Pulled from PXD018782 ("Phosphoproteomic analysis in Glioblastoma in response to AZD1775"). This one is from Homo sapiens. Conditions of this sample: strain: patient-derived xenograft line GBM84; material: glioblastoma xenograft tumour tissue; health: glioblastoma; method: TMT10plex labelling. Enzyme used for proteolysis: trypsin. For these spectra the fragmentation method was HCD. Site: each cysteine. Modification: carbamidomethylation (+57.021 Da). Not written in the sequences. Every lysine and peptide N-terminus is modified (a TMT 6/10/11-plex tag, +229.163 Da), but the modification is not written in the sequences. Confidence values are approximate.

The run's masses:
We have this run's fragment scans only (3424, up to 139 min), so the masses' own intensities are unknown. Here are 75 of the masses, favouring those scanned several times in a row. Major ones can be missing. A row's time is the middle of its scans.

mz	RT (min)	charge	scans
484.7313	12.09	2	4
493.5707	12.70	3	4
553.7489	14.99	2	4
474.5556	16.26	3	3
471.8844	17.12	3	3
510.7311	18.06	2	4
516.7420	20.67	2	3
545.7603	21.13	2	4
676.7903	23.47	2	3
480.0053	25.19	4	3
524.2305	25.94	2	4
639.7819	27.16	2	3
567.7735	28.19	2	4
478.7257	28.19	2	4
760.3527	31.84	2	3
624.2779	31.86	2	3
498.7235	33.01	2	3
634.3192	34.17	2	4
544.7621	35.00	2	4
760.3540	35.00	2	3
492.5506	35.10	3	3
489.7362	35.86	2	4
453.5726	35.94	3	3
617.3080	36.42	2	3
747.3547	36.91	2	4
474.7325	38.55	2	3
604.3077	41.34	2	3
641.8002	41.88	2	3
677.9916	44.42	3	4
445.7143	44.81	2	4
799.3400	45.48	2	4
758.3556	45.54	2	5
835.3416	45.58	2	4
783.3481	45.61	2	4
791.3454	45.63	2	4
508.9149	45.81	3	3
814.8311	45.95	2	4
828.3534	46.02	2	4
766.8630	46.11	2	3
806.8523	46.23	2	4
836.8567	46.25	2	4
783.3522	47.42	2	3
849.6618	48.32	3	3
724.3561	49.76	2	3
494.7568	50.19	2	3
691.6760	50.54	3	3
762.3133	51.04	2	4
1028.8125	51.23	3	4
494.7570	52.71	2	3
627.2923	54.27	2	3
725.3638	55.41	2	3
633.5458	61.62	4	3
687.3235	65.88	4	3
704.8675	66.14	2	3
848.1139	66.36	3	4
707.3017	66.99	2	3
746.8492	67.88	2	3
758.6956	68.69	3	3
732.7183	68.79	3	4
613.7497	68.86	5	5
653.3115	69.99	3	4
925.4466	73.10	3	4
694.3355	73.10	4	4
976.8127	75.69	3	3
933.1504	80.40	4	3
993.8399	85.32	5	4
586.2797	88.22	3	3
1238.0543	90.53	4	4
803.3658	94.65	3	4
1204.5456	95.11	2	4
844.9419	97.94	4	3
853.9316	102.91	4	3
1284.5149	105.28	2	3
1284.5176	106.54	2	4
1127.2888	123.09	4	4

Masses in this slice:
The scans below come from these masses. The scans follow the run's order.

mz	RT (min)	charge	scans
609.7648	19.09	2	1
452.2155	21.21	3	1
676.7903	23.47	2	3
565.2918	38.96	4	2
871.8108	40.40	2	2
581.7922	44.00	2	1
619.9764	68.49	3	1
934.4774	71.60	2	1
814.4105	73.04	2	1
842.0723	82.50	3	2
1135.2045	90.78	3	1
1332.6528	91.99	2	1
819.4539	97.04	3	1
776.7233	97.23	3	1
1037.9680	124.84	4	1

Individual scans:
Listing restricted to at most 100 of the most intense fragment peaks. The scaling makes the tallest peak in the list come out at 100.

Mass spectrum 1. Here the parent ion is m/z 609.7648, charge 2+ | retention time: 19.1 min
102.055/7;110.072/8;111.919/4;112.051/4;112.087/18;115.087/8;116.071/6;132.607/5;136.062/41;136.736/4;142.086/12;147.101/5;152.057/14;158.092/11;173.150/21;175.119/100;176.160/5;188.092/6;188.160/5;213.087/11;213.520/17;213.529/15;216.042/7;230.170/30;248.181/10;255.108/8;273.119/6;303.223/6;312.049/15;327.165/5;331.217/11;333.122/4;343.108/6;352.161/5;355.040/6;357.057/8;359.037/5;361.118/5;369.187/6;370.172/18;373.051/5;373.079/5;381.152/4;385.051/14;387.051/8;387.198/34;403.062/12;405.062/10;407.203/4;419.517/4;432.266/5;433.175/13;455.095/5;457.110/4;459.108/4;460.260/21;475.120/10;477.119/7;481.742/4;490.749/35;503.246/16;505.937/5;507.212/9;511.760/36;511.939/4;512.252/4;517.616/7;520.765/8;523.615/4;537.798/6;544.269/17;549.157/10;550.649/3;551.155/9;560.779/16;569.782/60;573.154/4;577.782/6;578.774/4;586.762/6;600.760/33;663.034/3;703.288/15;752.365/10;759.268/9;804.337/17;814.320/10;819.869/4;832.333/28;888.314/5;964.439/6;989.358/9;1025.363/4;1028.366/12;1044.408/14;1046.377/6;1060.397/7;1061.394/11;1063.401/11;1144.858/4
Annotated peaks:
  175.12 y1+ +R
  387.20 y3+ +PD
  759.27 y5+ +Y(ph)E
  888.31 y6+ +E
  331.22 b1+ +T
  460.26 b2+ +E
  703.29 b3+ +Y(ph)
  832.33 b4+ +E
  1044.41 b6+ +PD
  158.09 y1-NH3+
  273.12 y2-NH3+
  369.19 y3-H2O+
  370.17 y3-NH3+
  814.32 b4-H2O+
  303.22 a1+
  432.27 a2+
  804.34 a4+
  560.78 p-H3PO4++
  600.76 p-H2O++
  102.06 Imm-E
  112.09 Imm-R-NH3
  216.04 Imm-Y(ph)
  230.17 tag ion
Interpretation: TEY(ph)EPDR [98%]

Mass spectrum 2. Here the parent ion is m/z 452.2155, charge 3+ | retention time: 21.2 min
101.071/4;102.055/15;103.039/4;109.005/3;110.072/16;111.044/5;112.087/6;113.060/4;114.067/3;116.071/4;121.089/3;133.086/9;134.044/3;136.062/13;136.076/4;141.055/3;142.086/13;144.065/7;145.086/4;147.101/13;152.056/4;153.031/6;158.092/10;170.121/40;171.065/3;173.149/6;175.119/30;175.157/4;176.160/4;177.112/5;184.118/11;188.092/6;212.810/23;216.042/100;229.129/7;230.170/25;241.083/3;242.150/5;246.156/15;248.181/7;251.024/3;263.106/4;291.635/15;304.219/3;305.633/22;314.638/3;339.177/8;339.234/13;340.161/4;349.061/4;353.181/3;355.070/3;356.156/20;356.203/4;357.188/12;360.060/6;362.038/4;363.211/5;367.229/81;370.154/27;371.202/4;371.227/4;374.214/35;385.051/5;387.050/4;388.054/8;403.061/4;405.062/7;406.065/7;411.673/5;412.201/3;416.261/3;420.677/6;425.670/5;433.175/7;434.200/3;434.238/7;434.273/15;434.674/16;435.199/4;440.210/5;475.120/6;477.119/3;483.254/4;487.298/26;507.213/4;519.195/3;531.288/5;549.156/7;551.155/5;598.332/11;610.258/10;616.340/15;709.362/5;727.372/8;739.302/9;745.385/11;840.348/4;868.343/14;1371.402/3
Annotated peaks:
  175.12 y1+ +R
  246.16 y2+ +A
  374.21 y3+ +Q
  487.30 y4+ +L
  616.34 y5+ +E
  745.39 y6+ +E
  367.23 b1+ +H
  184.12 b1++
  610.26 b2+ +Y(ph)
  305.63 b2++
  739.30 b3+ +E
  370.15 b3++
  868.34 b4+ +E
  434.67 b4++
  158.09 y1-NH3+
  229.13 y2-NH3+
  356.20 y3-H2O+
  357.19 y3-NH3+
  598.33 y5-H2O+
  727.37 y6-H2O+
  425.67 b4-H2O++
  339.23 a1+
  840.35 a4+
  242.15 internal LQ
  101.07 Imm-Q
  102.06 Imm-E
  110.07 Imm-H
  112.09 Imm-R-NH3
  136.08 Imm-Y
  216.04 Imm-Y(ph)
  230.17 tag ion
Interpretation: HY(ph)EELQAR [99%]

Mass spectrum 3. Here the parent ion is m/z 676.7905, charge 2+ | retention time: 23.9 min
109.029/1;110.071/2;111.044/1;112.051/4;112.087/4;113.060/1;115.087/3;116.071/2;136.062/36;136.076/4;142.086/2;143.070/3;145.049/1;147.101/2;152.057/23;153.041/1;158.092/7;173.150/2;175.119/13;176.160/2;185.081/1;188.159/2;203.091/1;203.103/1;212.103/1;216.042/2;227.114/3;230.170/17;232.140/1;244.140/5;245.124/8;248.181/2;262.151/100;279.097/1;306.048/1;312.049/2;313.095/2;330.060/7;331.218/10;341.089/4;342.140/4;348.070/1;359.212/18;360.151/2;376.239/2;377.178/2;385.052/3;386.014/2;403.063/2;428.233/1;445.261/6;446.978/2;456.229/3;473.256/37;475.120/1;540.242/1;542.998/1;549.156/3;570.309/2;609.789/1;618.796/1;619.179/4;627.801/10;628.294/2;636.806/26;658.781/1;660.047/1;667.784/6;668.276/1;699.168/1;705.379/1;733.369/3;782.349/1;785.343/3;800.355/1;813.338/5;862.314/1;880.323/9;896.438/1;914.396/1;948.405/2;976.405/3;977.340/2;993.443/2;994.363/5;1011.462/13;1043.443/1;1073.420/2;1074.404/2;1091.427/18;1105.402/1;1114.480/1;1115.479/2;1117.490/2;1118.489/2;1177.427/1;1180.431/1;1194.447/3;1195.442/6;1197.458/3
Annotated peaks:
  175.12 y1+ +R
  262.15 y2+ +S
  377.18 y3+ +D
  540.24 y4+ +Y
  880.32 y6+ +PY(ph)
  994.36 y7+ +N
  359.21 b1+ +E
  473.26 b2+ +N
  570.31 b3+ +P
  813.34 b4+ +Y(ph)
  976.41 b5+ +Y
  1091.43 b6+ +D
  158.09 y1-NH3+
  244.14 y2-H2O+
  245.12 y2-NH3+
  360.15 y3-NH3+
  862.31 y6-H2O+
  977.34 y7-NH3+
  456.23 b2-NH3+
  1073.42 b6-H2O+
  1074.40 b6-NH3+
  331.22 a1+
  445.26 a2+
  785.34 a4+
  948.41 a5+
  627.80 p-H3PO4++
  667.78 p-H2O++
  668.28 p-NH3++
  212.10 internal NP
  279.10 internal YD
  313.10 internal PY(ph)-CO
  341.09 internal PY(ph)
  619.18 internal PY(ph)YD
  112.09 Imm-R-NH3
  136.08 Imm-Y
  216.04 Imm-Y(ph)
  230.17 tag ion
Interpretation: ENPY(ph)YDSR [90%] or ENPYY(ph)DSR [5%]

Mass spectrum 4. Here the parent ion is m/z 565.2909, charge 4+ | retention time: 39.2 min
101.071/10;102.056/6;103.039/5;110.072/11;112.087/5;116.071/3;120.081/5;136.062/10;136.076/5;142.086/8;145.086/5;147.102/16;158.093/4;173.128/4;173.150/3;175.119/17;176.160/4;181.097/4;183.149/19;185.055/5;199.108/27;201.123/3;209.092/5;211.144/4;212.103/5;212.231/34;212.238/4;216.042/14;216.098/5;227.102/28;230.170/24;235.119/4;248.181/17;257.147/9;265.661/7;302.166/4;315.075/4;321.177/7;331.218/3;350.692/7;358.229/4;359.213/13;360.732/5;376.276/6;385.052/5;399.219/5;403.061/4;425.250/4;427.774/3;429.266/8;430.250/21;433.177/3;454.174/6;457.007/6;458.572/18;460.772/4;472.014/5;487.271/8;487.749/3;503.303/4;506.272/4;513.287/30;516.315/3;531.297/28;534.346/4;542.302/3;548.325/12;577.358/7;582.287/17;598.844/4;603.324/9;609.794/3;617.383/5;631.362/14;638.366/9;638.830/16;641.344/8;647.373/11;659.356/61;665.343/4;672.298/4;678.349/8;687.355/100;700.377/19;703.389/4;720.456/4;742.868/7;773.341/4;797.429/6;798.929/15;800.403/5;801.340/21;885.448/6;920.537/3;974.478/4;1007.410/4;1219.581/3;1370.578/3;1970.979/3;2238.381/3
Annotated peaks:
  175.12 y1+ +R
  720.46 y4+ +STK
  360.73 y4++
  425.25 y5++ +E
  920.54 y6+ +A
  460.77 y6++
  582.29 y7++ +Y(ph)
  638.83 y8++ +I
  687.36 y9++ +P
  458.57 y9+++
  800.40 y11++ +PE
  359.21 b1+ +E
  430.25 b2+ +A
  531.30 b3+ +T
  659.36 b4+ +Q
  885.45 b6+ +PE
  158.09 y1-NH3+
  678.35 y9-H2O++
  742.87 y10-H2O++
  513.29 b3-H2O+
  641.34 b4-H2O+
  331.22 a1+
  503.30 a3+
  631.36 a4+
  454.17 internal PIY(ph)
  101.07 Imm-Q
  102.06 Imm-E
  112.09 Imm-R-NH3
  136.08 Imm-Y
  216.04 Imm-Y(ph)
  230.17 tag ion
Interpretation: EATQPEPIY(ph)AESTKR [99%]

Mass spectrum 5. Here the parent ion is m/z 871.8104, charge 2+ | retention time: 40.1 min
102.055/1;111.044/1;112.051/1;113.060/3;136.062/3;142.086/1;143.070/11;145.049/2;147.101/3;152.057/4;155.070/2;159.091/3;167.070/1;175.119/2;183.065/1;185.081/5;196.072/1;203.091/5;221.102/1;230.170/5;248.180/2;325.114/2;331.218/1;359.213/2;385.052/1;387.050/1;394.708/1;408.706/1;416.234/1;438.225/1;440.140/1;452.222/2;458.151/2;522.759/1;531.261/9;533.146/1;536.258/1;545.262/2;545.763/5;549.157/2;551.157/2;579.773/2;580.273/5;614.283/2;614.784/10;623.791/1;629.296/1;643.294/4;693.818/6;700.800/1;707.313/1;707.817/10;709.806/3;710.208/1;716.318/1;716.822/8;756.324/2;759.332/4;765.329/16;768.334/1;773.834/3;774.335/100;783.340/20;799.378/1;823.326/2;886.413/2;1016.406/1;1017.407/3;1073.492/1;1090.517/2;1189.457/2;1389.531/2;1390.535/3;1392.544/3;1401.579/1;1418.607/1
Annotated peaks:
  359.21 b1+ +E
  416.23 b2+ +G
  531.26 b3+ +D
  452.22 b6++ +RES
  545.26 b7++ +W
  799.38 b5-NH3+
  886.41 b6-NH3+
  536.26 b7-H2O++
  579.77 b8-H3PO4++
  331.22 a1+
  102.06 Imm-E
  159.09 Imm-W
  230.17 tag ion
Interpretation: EGDRESWS(ph)S(ph)GED [90%]

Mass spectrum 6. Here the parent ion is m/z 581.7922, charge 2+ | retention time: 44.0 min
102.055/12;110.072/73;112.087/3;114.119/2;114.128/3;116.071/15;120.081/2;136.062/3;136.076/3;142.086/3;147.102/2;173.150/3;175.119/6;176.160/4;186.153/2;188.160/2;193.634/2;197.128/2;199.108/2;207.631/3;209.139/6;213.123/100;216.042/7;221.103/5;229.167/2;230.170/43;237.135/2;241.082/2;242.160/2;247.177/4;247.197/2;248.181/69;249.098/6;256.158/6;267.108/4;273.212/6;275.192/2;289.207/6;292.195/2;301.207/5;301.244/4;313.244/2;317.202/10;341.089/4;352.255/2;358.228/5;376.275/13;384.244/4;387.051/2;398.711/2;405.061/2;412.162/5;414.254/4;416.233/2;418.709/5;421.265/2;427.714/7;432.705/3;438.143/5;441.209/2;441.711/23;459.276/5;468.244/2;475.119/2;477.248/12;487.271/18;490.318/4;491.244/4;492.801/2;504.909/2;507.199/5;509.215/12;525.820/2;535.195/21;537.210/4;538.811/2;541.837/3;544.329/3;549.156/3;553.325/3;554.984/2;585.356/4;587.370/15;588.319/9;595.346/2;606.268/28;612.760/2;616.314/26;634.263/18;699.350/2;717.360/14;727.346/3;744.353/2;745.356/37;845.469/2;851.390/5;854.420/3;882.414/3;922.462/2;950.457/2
Annotated peaks:
  116.07 y1+ +P
  213.12 y2+ +P
  317.20 b1+ +S
  414.25 b2+ +P
  851.39 b5+ +PPY(ph)
  950.46 b6+ +V
  537.21 y4-H2O+
  289.21 a1+
  922.46 a6+
  136.08 Imm-Y
  216.04 Imm-Y(ph)
  230.17 tag ion
Interpretation: SPPPY(ph)VPP [98%]

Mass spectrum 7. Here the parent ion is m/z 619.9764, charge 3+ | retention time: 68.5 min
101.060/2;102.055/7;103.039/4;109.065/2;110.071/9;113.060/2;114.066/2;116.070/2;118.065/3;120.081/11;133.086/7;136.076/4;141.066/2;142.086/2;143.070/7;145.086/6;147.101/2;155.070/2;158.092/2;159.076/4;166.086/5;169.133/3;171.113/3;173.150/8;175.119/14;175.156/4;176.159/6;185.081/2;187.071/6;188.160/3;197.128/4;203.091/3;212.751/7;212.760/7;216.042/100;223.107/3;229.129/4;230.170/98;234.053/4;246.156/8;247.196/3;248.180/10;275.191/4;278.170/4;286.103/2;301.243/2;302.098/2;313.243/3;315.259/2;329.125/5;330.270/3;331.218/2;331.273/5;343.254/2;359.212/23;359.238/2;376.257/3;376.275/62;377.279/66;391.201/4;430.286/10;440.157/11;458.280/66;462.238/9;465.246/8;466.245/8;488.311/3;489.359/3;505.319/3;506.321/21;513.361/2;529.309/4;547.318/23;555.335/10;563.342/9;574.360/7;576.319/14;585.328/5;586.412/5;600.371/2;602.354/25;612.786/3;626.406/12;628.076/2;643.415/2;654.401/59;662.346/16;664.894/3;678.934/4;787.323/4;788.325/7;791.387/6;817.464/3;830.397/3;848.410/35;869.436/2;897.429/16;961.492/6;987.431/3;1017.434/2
Annotated peaks:
  175.12 y1+ +R
  246.16 y2+ +A
  359.24 y3+ +I
  547.32 y5+ +ST
  662.35 y6+ +D
  791.39 y7+ +E
  848.41 y8+ +G
  961.49 y9+ +I
  359.21 b1+ +E
  458.28 b2+ +V
  555.34 b3+ +P
  654.40 b4+ +V
  897.43 b5+ +Y(ph)
  158.09 y1-NH3+
  229.13 y2-NH3+
  529.31 y5-H2O+
  830.40 y8-H2O+
  331.22 a1+
  430.29 a2+
  626.41 a4+
  869.44 a5+
  302.10 internal GED
  440.16 internal PVY(ph)
  102.06 Imm-E
  136.08 Imm-Y
  216.04 Imm-Y(ph)
  230.17 tag ion
Interpretation: EVPVY(ph)IGEDSTIAR [99%]

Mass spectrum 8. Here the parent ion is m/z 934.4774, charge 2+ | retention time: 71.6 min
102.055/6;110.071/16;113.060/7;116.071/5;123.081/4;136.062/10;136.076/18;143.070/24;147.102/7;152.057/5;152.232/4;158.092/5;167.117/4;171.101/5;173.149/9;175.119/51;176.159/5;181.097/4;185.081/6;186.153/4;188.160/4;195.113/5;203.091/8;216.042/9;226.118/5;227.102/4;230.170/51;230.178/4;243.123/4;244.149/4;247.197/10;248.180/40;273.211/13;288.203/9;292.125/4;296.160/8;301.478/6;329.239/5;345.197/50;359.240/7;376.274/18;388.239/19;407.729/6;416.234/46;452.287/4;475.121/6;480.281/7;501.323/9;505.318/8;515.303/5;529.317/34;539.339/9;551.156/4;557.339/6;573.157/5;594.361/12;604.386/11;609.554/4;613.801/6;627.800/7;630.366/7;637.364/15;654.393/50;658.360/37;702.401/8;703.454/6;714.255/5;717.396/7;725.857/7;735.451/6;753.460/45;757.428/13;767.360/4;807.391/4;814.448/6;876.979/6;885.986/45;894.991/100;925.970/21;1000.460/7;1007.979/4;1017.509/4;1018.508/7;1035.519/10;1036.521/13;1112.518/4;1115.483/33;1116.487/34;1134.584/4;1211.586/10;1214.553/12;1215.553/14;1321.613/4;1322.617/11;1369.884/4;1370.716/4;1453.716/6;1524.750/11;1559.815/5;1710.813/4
Annotated peaks:
  175.12 y1+ +R
  288.20 y2+ +L
  359.24 y3+ +A
  557.34 y5+ +PT
  654.39 y6+ +P
  753.46 y7+ +V
  345.20 b1+ +D
  416.23 b2+ +A
  529.32 b3+ +L
  658.36 b4+ +E
  757.43 b5+ +V
  1000.46 b6+ +Y(ph)
  1115.48 b7+ +D
  1214.55 b8+ +V
  158.09 y1-NH3+
  637.36 y6-NH3+
  735.45 y7-H2O+
  1321.61 y11-H2O+
  388.24 a2+
  501.32 a3+
  630.37 a4+
  167.12 internal PP-CO
  195.11 internal PP
  296.16 internal PPT
  480.28 internal PPTAL
  102.06 Imm-E
  136.08 Imm-Y
  216.04 Imm-Y(ph)
  230.17 tag ion
  1116.49 b7+ isotope
  1215.55 b8+ isotope
Interpretation: DALEVY(ph)DVPPTALR [99%]

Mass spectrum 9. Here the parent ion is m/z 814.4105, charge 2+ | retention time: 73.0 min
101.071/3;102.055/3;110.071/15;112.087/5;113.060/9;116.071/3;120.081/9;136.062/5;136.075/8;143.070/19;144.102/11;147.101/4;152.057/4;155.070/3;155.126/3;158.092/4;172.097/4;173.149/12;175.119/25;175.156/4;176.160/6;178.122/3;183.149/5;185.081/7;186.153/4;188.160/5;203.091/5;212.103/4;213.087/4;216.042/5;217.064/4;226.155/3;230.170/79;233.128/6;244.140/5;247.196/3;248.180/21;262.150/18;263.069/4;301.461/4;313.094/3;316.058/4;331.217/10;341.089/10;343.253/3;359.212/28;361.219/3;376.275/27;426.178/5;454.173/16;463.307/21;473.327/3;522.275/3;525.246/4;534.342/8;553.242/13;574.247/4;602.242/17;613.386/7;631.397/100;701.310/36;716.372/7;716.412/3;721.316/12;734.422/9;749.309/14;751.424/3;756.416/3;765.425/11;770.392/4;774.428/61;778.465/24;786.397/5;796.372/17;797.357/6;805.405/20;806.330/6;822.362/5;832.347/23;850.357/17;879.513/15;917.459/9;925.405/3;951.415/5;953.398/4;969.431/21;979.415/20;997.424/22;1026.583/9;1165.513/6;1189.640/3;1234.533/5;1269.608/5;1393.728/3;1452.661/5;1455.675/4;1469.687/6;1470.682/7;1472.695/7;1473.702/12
Annotated peaks:
  376.28 y1+ +K
  463.31 y2+ +S
  534.34 y3+ +A
  631.40 y4+ +P
  778.47 y5+ +F
  879.51 y6+ +T
  1026.58 y7+ +F
  1269.61 y8+ +Y(ph)
  359.21 b1+ +E
  602.24 b2+ +Y(ph)
  749.31 b3+ +F
  850.36 b4+ +T
  997.42 b5+ +F
  1165.51 b7+ +PA
  613.39 y4-H2O+
  832.35 b4-H2O+
  979.42 b5-H2O+
  1234.53 b8-H2O+
  331.22 a1+
  574.25 a2+
  721.32 a3+
  822.36 a4+
  969.43 a5+
  765.43 p-H3PO4++
  805.41 p-H2O++
  102.06 Imm-E
  120.08 Imm-F
  136.08 Imm-Y
  216.04 Imm-Y(ph)
  230.17 tag ion
Interpretation: EY(ph)FTFPASK [99%]

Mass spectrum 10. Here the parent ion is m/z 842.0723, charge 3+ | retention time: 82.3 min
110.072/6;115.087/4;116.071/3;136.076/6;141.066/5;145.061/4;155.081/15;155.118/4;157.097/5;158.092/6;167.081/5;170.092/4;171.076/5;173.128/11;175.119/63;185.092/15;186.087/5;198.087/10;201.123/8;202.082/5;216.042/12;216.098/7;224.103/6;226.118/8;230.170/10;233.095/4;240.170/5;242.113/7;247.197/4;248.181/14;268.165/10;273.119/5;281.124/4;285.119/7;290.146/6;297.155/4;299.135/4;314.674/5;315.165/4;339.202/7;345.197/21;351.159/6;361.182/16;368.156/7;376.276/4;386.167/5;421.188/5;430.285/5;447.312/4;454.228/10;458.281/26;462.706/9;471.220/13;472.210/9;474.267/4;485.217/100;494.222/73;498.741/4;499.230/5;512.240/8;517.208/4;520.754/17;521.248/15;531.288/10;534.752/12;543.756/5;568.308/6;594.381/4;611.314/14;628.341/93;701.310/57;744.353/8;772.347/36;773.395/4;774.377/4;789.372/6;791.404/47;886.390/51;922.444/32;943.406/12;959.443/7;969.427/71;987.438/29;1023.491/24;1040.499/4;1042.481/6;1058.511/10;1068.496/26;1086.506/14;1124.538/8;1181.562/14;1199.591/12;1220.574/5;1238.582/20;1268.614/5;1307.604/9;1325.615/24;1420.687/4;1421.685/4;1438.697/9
Annotated peaks:
  175.12 y1+ +R
  290.15 y2+ +D
  361.18 y3+ +A
  474.27 y4+ +I
  531.29 y5+ +G
  628.34 y6+ +P
  314.67 y6++
  791.40 y7+ +Y
  922.44 y8+ +M
  1023.49 y9+ +T
  1124.54 y10+ +T
  1181.56 y11+ +G
  1238.58 y12+ +G
  1325.62 y13+ +S
  1438.70 y14+ +L
  345.20 b1+ +D
  458.28 b2+ +L
  701.31 b3+ +Y(ph)
  772.35 b4+ +A
  886.39 b5+ +N
  987.44 b6+ +T
  1086.51 b7+ +V
  1199.59 b8+ +L
  158.09 y1-NH3+
  273.12 y2-NH3+
  611.31 y6-NH3+
  773.40 y7-H2O+
  774.38 y7-NH3+
  1220.57 y12-H2O+
  1307.60 y13-H2O+
  1420.69 y14-H2O+
  969.43 b6-H2O+
  1068.50 b7-H2O+
  1268.61 b9-H2O+
  430.29 a2+
  744.35 a4+
  959.44 a6+
  1058.51 a7+
  145.06 internal SG
  155.08 internal PG
  173.13 internal TV-CO
  186.09 internal AN
  198.09 internal NT-H2O
  201.12 internal TV
  202.08 internal SGG
  216.10 internal NT
  233.10 internal TM
  268.17 internal PGI
  297.16 internal NTV-H2O
  315.17 internal NTV
  339.20 internal PGIA
  454.23 internal PGIAD
  136.08 Imm-Y
  216.04 Imm-Y(ph)
  230.17 tag ion
  1421.69 y14-H2O+ isotope
Interpretation: DLY(ph)ANTVLSGGTTMYPGIADR [99%]

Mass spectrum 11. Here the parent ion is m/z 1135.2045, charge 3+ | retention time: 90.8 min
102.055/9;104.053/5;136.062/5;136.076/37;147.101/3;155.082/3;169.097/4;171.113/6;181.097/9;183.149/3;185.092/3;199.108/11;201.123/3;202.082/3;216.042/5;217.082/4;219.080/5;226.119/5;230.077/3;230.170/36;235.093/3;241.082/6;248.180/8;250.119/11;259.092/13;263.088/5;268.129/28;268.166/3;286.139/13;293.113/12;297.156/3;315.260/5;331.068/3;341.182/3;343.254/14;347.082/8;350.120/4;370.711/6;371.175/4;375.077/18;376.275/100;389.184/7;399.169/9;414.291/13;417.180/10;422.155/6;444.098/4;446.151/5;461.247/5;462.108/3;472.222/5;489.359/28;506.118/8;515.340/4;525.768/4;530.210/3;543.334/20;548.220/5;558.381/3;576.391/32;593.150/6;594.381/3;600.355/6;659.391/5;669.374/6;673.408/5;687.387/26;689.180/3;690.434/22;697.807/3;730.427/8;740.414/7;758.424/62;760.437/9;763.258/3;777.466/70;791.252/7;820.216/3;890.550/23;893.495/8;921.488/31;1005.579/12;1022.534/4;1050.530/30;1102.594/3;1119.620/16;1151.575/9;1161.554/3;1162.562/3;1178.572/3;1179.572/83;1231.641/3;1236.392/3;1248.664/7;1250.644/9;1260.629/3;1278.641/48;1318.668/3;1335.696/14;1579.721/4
Annotated peaks:
  376.28 y1+ +K
  489.36 y2+ +I
  576.39 y3+ +S
  690.43 y4+ +N
  777.47 y5+ +S
  890.55 y6+ +I
  1005.58 y7+ +D
  1119.62 y8+ +N
  1248.66 y9+ +E
  1335.70 y10+ +S
  343.25 b1+ +L
  414.29 b2+ +A
  543.33 b3+ +E
  600.36 b4+ +G
  687.39 b5+ +S
  758.42 b6+ +A
  921.49 b7+ +Y
  1050.53 b8+ +E
  1179.57 b9+ +E
  1278.64 b10+ +V
  558.38 y3-H2O+
  673.41 y4-NH3+
  760.44 y5-NH3+
  1102.59 y8-NH3+
  1231.64 y9-NH3+
  1318.67 y10-NH3+
  669.37 b5-H2O+
  740.41 b6-H2O+
  1161.55 b9-H2O+
  1260.63 b10-H2O+
  315.26 a1+
  515.34 a3+
  659.39 a5+
  730.43 a6+
  893.50 a7+
  1022.53 a8+
  1151.58 a9+
  1250.64 a10+
  171.11 internal PT-CO
  181.10 internal PT-H2O
  199.11 internal PT
  201.12 internal IS
  202.08 internal SN
  217.08 internal SE
  219.08 internal SM
  230.08 internal ND
  235.09 internal MM-CO
  241.08 internal EE-H2O
  259.09 internal EE
  263.09 internal MM
  268.13 internal PTS-H2O
  286.14 internal PTS
  293.11 internal YE
  331.07 internal Y(ph)S
  347.08 internal MY(ph)-CO
  350.12 internal SMM
  375.08 internal MY(ph)
  417.18 internal PTSM
  422.16 internal YEE
  444.10 internal MY(ph)S-H2O
  446.15 internal SEND
  462.11 internal MY(ph)S
  506.12 internal MMY(ph)
  548.22 internal PTSMM
  593.15 internal SMMY(ph)
  791.25 internal PTSMMY(ph)
  102.06 Imm-E
  104.05 Imm-M
  136.08 Imm-Y
  216.04 Imm-Y(ph)
  230.17 tag ion
  1162.56 b9-H2O+ isotope
Interpretation: LAEGSAYEEVPTSMMY(ph)SENDISNSIK [55%] or LAEGSAYEEVPTS(ph)MMYSENDISNSIK [20%] or LAEGSAYEEVPT(ph)SMMYSENDISNSIK [10%]

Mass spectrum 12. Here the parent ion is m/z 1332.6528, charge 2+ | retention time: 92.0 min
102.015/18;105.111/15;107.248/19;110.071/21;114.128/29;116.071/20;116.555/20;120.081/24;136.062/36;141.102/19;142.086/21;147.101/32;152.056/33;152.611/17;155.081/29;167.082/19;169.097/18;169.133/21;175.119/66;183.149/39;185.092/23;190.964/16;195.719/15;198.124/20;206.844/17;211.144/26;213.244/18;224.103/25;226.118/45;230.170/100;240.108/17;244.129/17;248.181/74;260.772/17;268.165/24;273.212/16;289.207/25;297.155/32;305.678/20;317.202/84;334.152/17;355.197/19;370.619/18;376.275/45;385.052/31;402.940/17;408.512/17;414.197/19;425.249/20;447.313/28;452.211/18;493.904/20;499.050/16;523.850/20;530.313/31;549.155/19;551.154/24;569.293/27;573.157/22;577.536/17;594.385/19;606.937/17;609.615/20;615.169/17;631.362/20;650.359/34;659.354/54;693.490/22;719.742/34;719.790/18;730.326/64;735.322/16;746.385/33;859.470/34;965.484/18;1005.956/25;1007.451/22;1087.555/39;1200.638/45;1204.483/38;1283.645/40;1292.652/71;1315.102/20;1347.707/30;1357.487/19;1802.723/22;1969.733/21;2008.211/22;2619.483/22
Annotated peaks:
  175.12 y1+ +R
  730.33 y5+
  1204.48 y9+
  317.20 b1+ +S
  530.31 b3+ +VN
  659.35 b4+ +E
  746.39 b5+ +S
  859.47 b6+ +L
  1087.56 b8+ +NN
  1200.64 b9+ +L
  1347.71 b10+ +F
  289.21 a1+
  631.36 a4+
  1283.65 p-H3PO4++
  120.08 Imm-F
  230.17 tag ion
Interpretation: SVNESLNNLFITEEDY(ph)QALR [90%]

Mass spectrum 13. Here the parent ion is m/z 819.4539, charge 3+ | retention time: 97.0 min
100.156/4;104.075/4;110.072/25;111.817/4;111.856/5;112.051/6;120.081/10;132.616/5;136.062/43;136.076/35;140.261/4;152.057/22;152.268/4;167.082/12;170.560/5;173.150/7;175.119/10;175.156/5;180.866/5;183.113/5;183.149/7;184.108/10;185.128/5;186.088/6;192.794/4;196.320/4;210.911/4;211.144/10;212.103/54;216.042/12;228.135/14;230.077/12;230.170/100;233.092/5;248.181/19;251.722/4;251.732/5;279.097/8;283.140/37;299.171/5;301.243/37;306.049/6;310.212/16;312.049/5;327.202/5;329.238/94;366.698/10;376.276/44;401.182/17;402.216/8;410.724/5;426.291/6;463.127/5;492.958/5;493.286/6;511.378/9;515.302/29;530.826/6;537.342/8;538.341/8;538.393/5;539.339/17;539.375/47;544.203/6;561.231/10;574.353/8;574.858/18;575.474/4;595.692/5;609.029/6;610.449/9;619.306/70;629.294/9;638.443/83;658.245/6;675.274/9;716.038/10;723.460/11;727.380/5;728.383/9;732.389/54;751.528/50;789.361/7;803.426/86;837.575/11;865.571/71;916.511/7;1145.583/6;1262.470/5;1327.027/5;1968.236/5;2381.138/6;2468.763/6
Annotated peaks:
  376.28 y1+ +K
  619.31 y2+ +Y(ph)
  732.39 y3+ +I
  366.70 y3++
  803.43 y4+ +A
  402.22 y4++
  916.51 y5+ +L
  1145.58 y7+ +DN
  329.24 b1+ +V
  426.29 b2+ +P
  539.38 b3+ +I
  638.44 b4+ +V
  751.53 b5+ +I
  865.57 b6+ +N
  301.24 a1+
  511.38 a3+
  610.45 a4+
  837.58 a6+
  183.15 internal PI-CO
  184.11 internal NP-CO
  185.13 internal LA
  186.09 internal NA
  211.14 internal PI
  212.10 internal NP
  228.14 internal IN
  230.08 internal DN
  279.10 internal YD
  283.14 internal PNA
  299.17 internal NLA
  310.21 internal PIV
  327.20 internal VIN
  537.34 internal PIVIN
  561.23 internal PNAYD
  675.27 internal PNAYDN
  136.08 Imm-Y
  216.04 Imm-Y(ph)
  230.17 tag ion
  538.34 internal PIVIN isotope
Interpretation: VPIVINPNAYDNLAIY(ph)K at M+1 [90%]

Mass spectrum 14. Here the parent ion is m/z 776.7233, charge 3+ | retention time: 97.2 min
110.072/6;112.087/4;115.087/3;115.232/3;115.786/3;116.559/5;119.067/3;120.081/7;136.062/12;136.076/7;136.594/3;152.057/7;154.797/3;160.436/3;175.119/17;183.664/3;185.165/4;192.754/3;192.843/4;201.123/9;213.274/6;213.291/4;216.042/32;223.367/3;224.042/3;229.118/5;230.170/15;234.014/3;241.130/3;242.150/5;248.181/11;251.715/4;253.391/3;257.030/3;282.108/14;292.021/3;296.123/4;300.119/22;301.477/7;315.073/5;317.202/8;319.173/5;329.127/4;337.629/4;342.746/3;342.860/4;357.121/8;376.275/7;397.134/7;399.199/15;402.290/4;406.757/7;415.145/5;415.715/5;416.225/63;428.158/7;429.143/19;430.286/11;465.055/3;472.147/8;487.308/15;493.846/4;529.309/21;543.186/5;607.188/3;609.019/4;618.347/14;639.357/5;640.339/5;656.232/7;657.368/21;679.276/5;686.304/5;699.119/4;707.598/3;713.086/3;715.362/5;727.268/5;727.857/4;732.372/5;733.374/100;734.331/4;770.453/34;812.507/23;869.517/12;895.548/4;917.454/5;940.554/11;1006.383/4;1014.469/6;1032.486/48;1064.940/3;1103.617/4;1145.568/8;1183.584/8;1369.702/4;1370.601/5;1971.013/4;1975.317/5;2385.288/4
Annotated peaks:
  175.12 y1+ +R
  319.17 y3+ +GS
  416.23 y4+ +P
  529.31 y5+ +I
  657.37 y6+ +Q
  770.45 y7+ +I
  869.52 y8+ +V
  940.55 y9+ +A
  1183.58 y10+ +Y(ph)
  317.20 b1+ +S
  430.29 b2+ +I
  487.31 b3+ +G
  618.35 b4+ +M
  733.37 b5+ +D
  917.45 b7+ +PS
  1032.49 b8+ +D
  1145.57 b9+ +I
  399.20 y4-NH3+
  639.36 y6-H2O+
  640.34 y6-NH3+
  715.36 b5-H2O+
  1014.47 b8-H2O+
  402.29 a2+
  201.12 internal DI-CO
  229.12 internal DI
  242.15 internal IQ
  282.11 internal DPS-H2O
  300.12 internal DPS
  315.07 internal Y(ph)A
  329.13 internal IY(ph)-CO
  357.12 internal IY(ph)
  415.15 internal DPSD
  428.16 internal IY(ph)A
  472.15 internal DIY(ph)
  543.19 internal DIY(ph)A
  656.23 internal PSDIY(ph)
  727.27 internal PSDIY(ph)A
  112.09 Imm-R-NH3
  136.08 Imm-Y
  216.04 Imm-Y(ph)
  230.17 tag ion
Interpretation: SIGMDPSDIY(ph)AVIQIPGSR [99%]

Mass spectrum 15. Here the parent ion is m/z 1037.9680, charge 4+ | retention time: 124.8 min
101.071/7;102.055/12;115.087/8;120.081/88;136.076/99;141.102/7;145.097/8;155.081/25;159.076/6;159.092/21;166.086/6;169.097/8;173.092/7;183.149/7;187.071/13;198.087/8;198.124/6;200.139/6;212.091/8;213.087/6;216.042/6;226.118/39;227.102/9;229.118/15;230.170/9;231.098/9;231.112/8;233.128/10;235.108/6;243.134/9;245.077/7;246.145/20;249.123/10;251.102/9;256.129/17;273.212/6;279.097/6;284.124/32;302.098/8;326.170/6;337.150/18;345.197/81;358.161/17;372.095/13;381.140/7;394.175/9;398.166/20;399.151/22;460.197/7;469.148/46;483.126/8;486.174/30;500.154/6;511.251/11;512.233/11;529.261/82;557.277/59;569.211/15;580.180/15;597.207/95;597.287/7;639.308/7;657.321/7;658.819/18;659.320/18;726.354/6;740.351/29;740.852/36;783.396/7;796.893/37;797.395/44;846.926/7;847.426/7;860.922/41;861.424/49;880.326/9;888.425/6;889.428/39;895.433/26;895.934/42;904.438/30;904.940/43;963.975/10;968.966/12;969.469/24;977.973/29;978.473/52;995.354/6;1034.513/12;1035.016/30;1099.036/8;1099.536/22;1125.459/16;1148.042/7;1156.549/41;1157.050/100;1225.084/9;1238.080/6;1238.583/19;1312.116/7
Annotated peaks:
  246.15 y2+ +NL
  529.26 y5+ +PGE
  657.32 y6+ +Q
  1125.46 y9+ +PQY(ph)
  345.20 b1+ +D
  557.28 b3+ +PD
  658.82 b9++
  740.35 b10++ +Y
  796.89 b11++ +I
  860.92 b12++ +Q
  904.44 b13++ +S
  977.97 b14++ +F
  1034.51 b15++ +L
  1099.04 b16++ +E
  1156.55 b17++ +D
  1238.08 b18++ +Y
  229.12 y2-NH3+
  358.16 y3-NH3+
  511.25 y5-H2O+
  512.23 y5-NH3+
  639.31 y6-H2O+
  895.43 b13-H2O++
  968.97 b14-H2O++
  1148.04 b17-NH3++
  145.10 internal TA-CO
  155.08 internal PG
  159.08 internal GE-CO
  173.09 internal TA
  187.07 internal GE
  198.12 internal PQ-CO
  213.09 internal PD
  226.12 internal PQ
  227.10 internal EP
  231.10 internal TE
  231.11 internal TF-H2O
  235.11 internal SF
  243.13 internal LE
  245.08 internal DE
  249.12 internal TF
  251.10 internal DY-CO
  279.10 internal DY
  284.12 internal PGE
  372.10 internal QY(ph)
  398.17 internal PGEN
  469.15 internal PQY(ph)
  500.15 internal QY(ph)Q
  597.21 internal PQY(ph)Q
  101.07 Imm-Q
  102.06 Imm-E
  120.08 Imm-F
  136.08 Imm-Y
  216.04 Imm-Y(ph)
  230.17 tag ion
  659.32 b9++ isotope
  740.85 b10++ isotope
  797.40 b11++ isotope
  861.42 b12++ isotope
  895.93 b13-H2O++ isotope
  904.94 b13++ isotope
  969.47 b14-H2O++ isotope
  978.47 b14++ isotope
  1035.02 b15++ isotope
  1157.05 b17++ isotope
Interpretation: DPDERPTFEYIQSFLEDYFTATEPQY(ph)QPGENL [98%]

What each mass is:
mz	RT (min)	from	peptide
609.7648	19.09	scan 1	TEY(ph)EPDR
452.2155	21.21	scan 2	HY(ph)EELQAR
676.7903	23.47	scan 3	ENPY(ph)YDSR (site uncertain)
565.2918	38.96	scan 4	EATQPEPIY(ph)AESTKR
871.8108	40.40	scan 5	EGDRESWS(ph)S(ph)GED
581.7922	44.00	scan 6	SPPPY(ph)VPP
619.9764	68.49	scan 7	EVPVY(ph)IGEDSTIAR
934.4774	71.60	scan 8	DALEVY(ph)DVPPTALR
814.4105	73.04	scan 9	EY(ph)FTFPASK
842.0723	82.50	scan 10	DLY(ph)ANTVLSGGTTMYPGIADR
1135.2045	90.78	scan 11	LAEGSAYEEVPTSMMY(ph)SENDISNSIK (site uncertain)
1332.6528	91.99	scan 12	SVNESLNNLFITEEDY(ph)QALR
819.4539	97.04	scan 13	VPIVINPNAYDNLAIY(ph)K at M+1
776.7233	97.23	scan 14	SIGMDPSDIY(ph)AVIQIPGSR
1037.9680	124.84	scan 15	DPDERPTFEYIQSFLEDYFTATEPQY(ph)QPGENL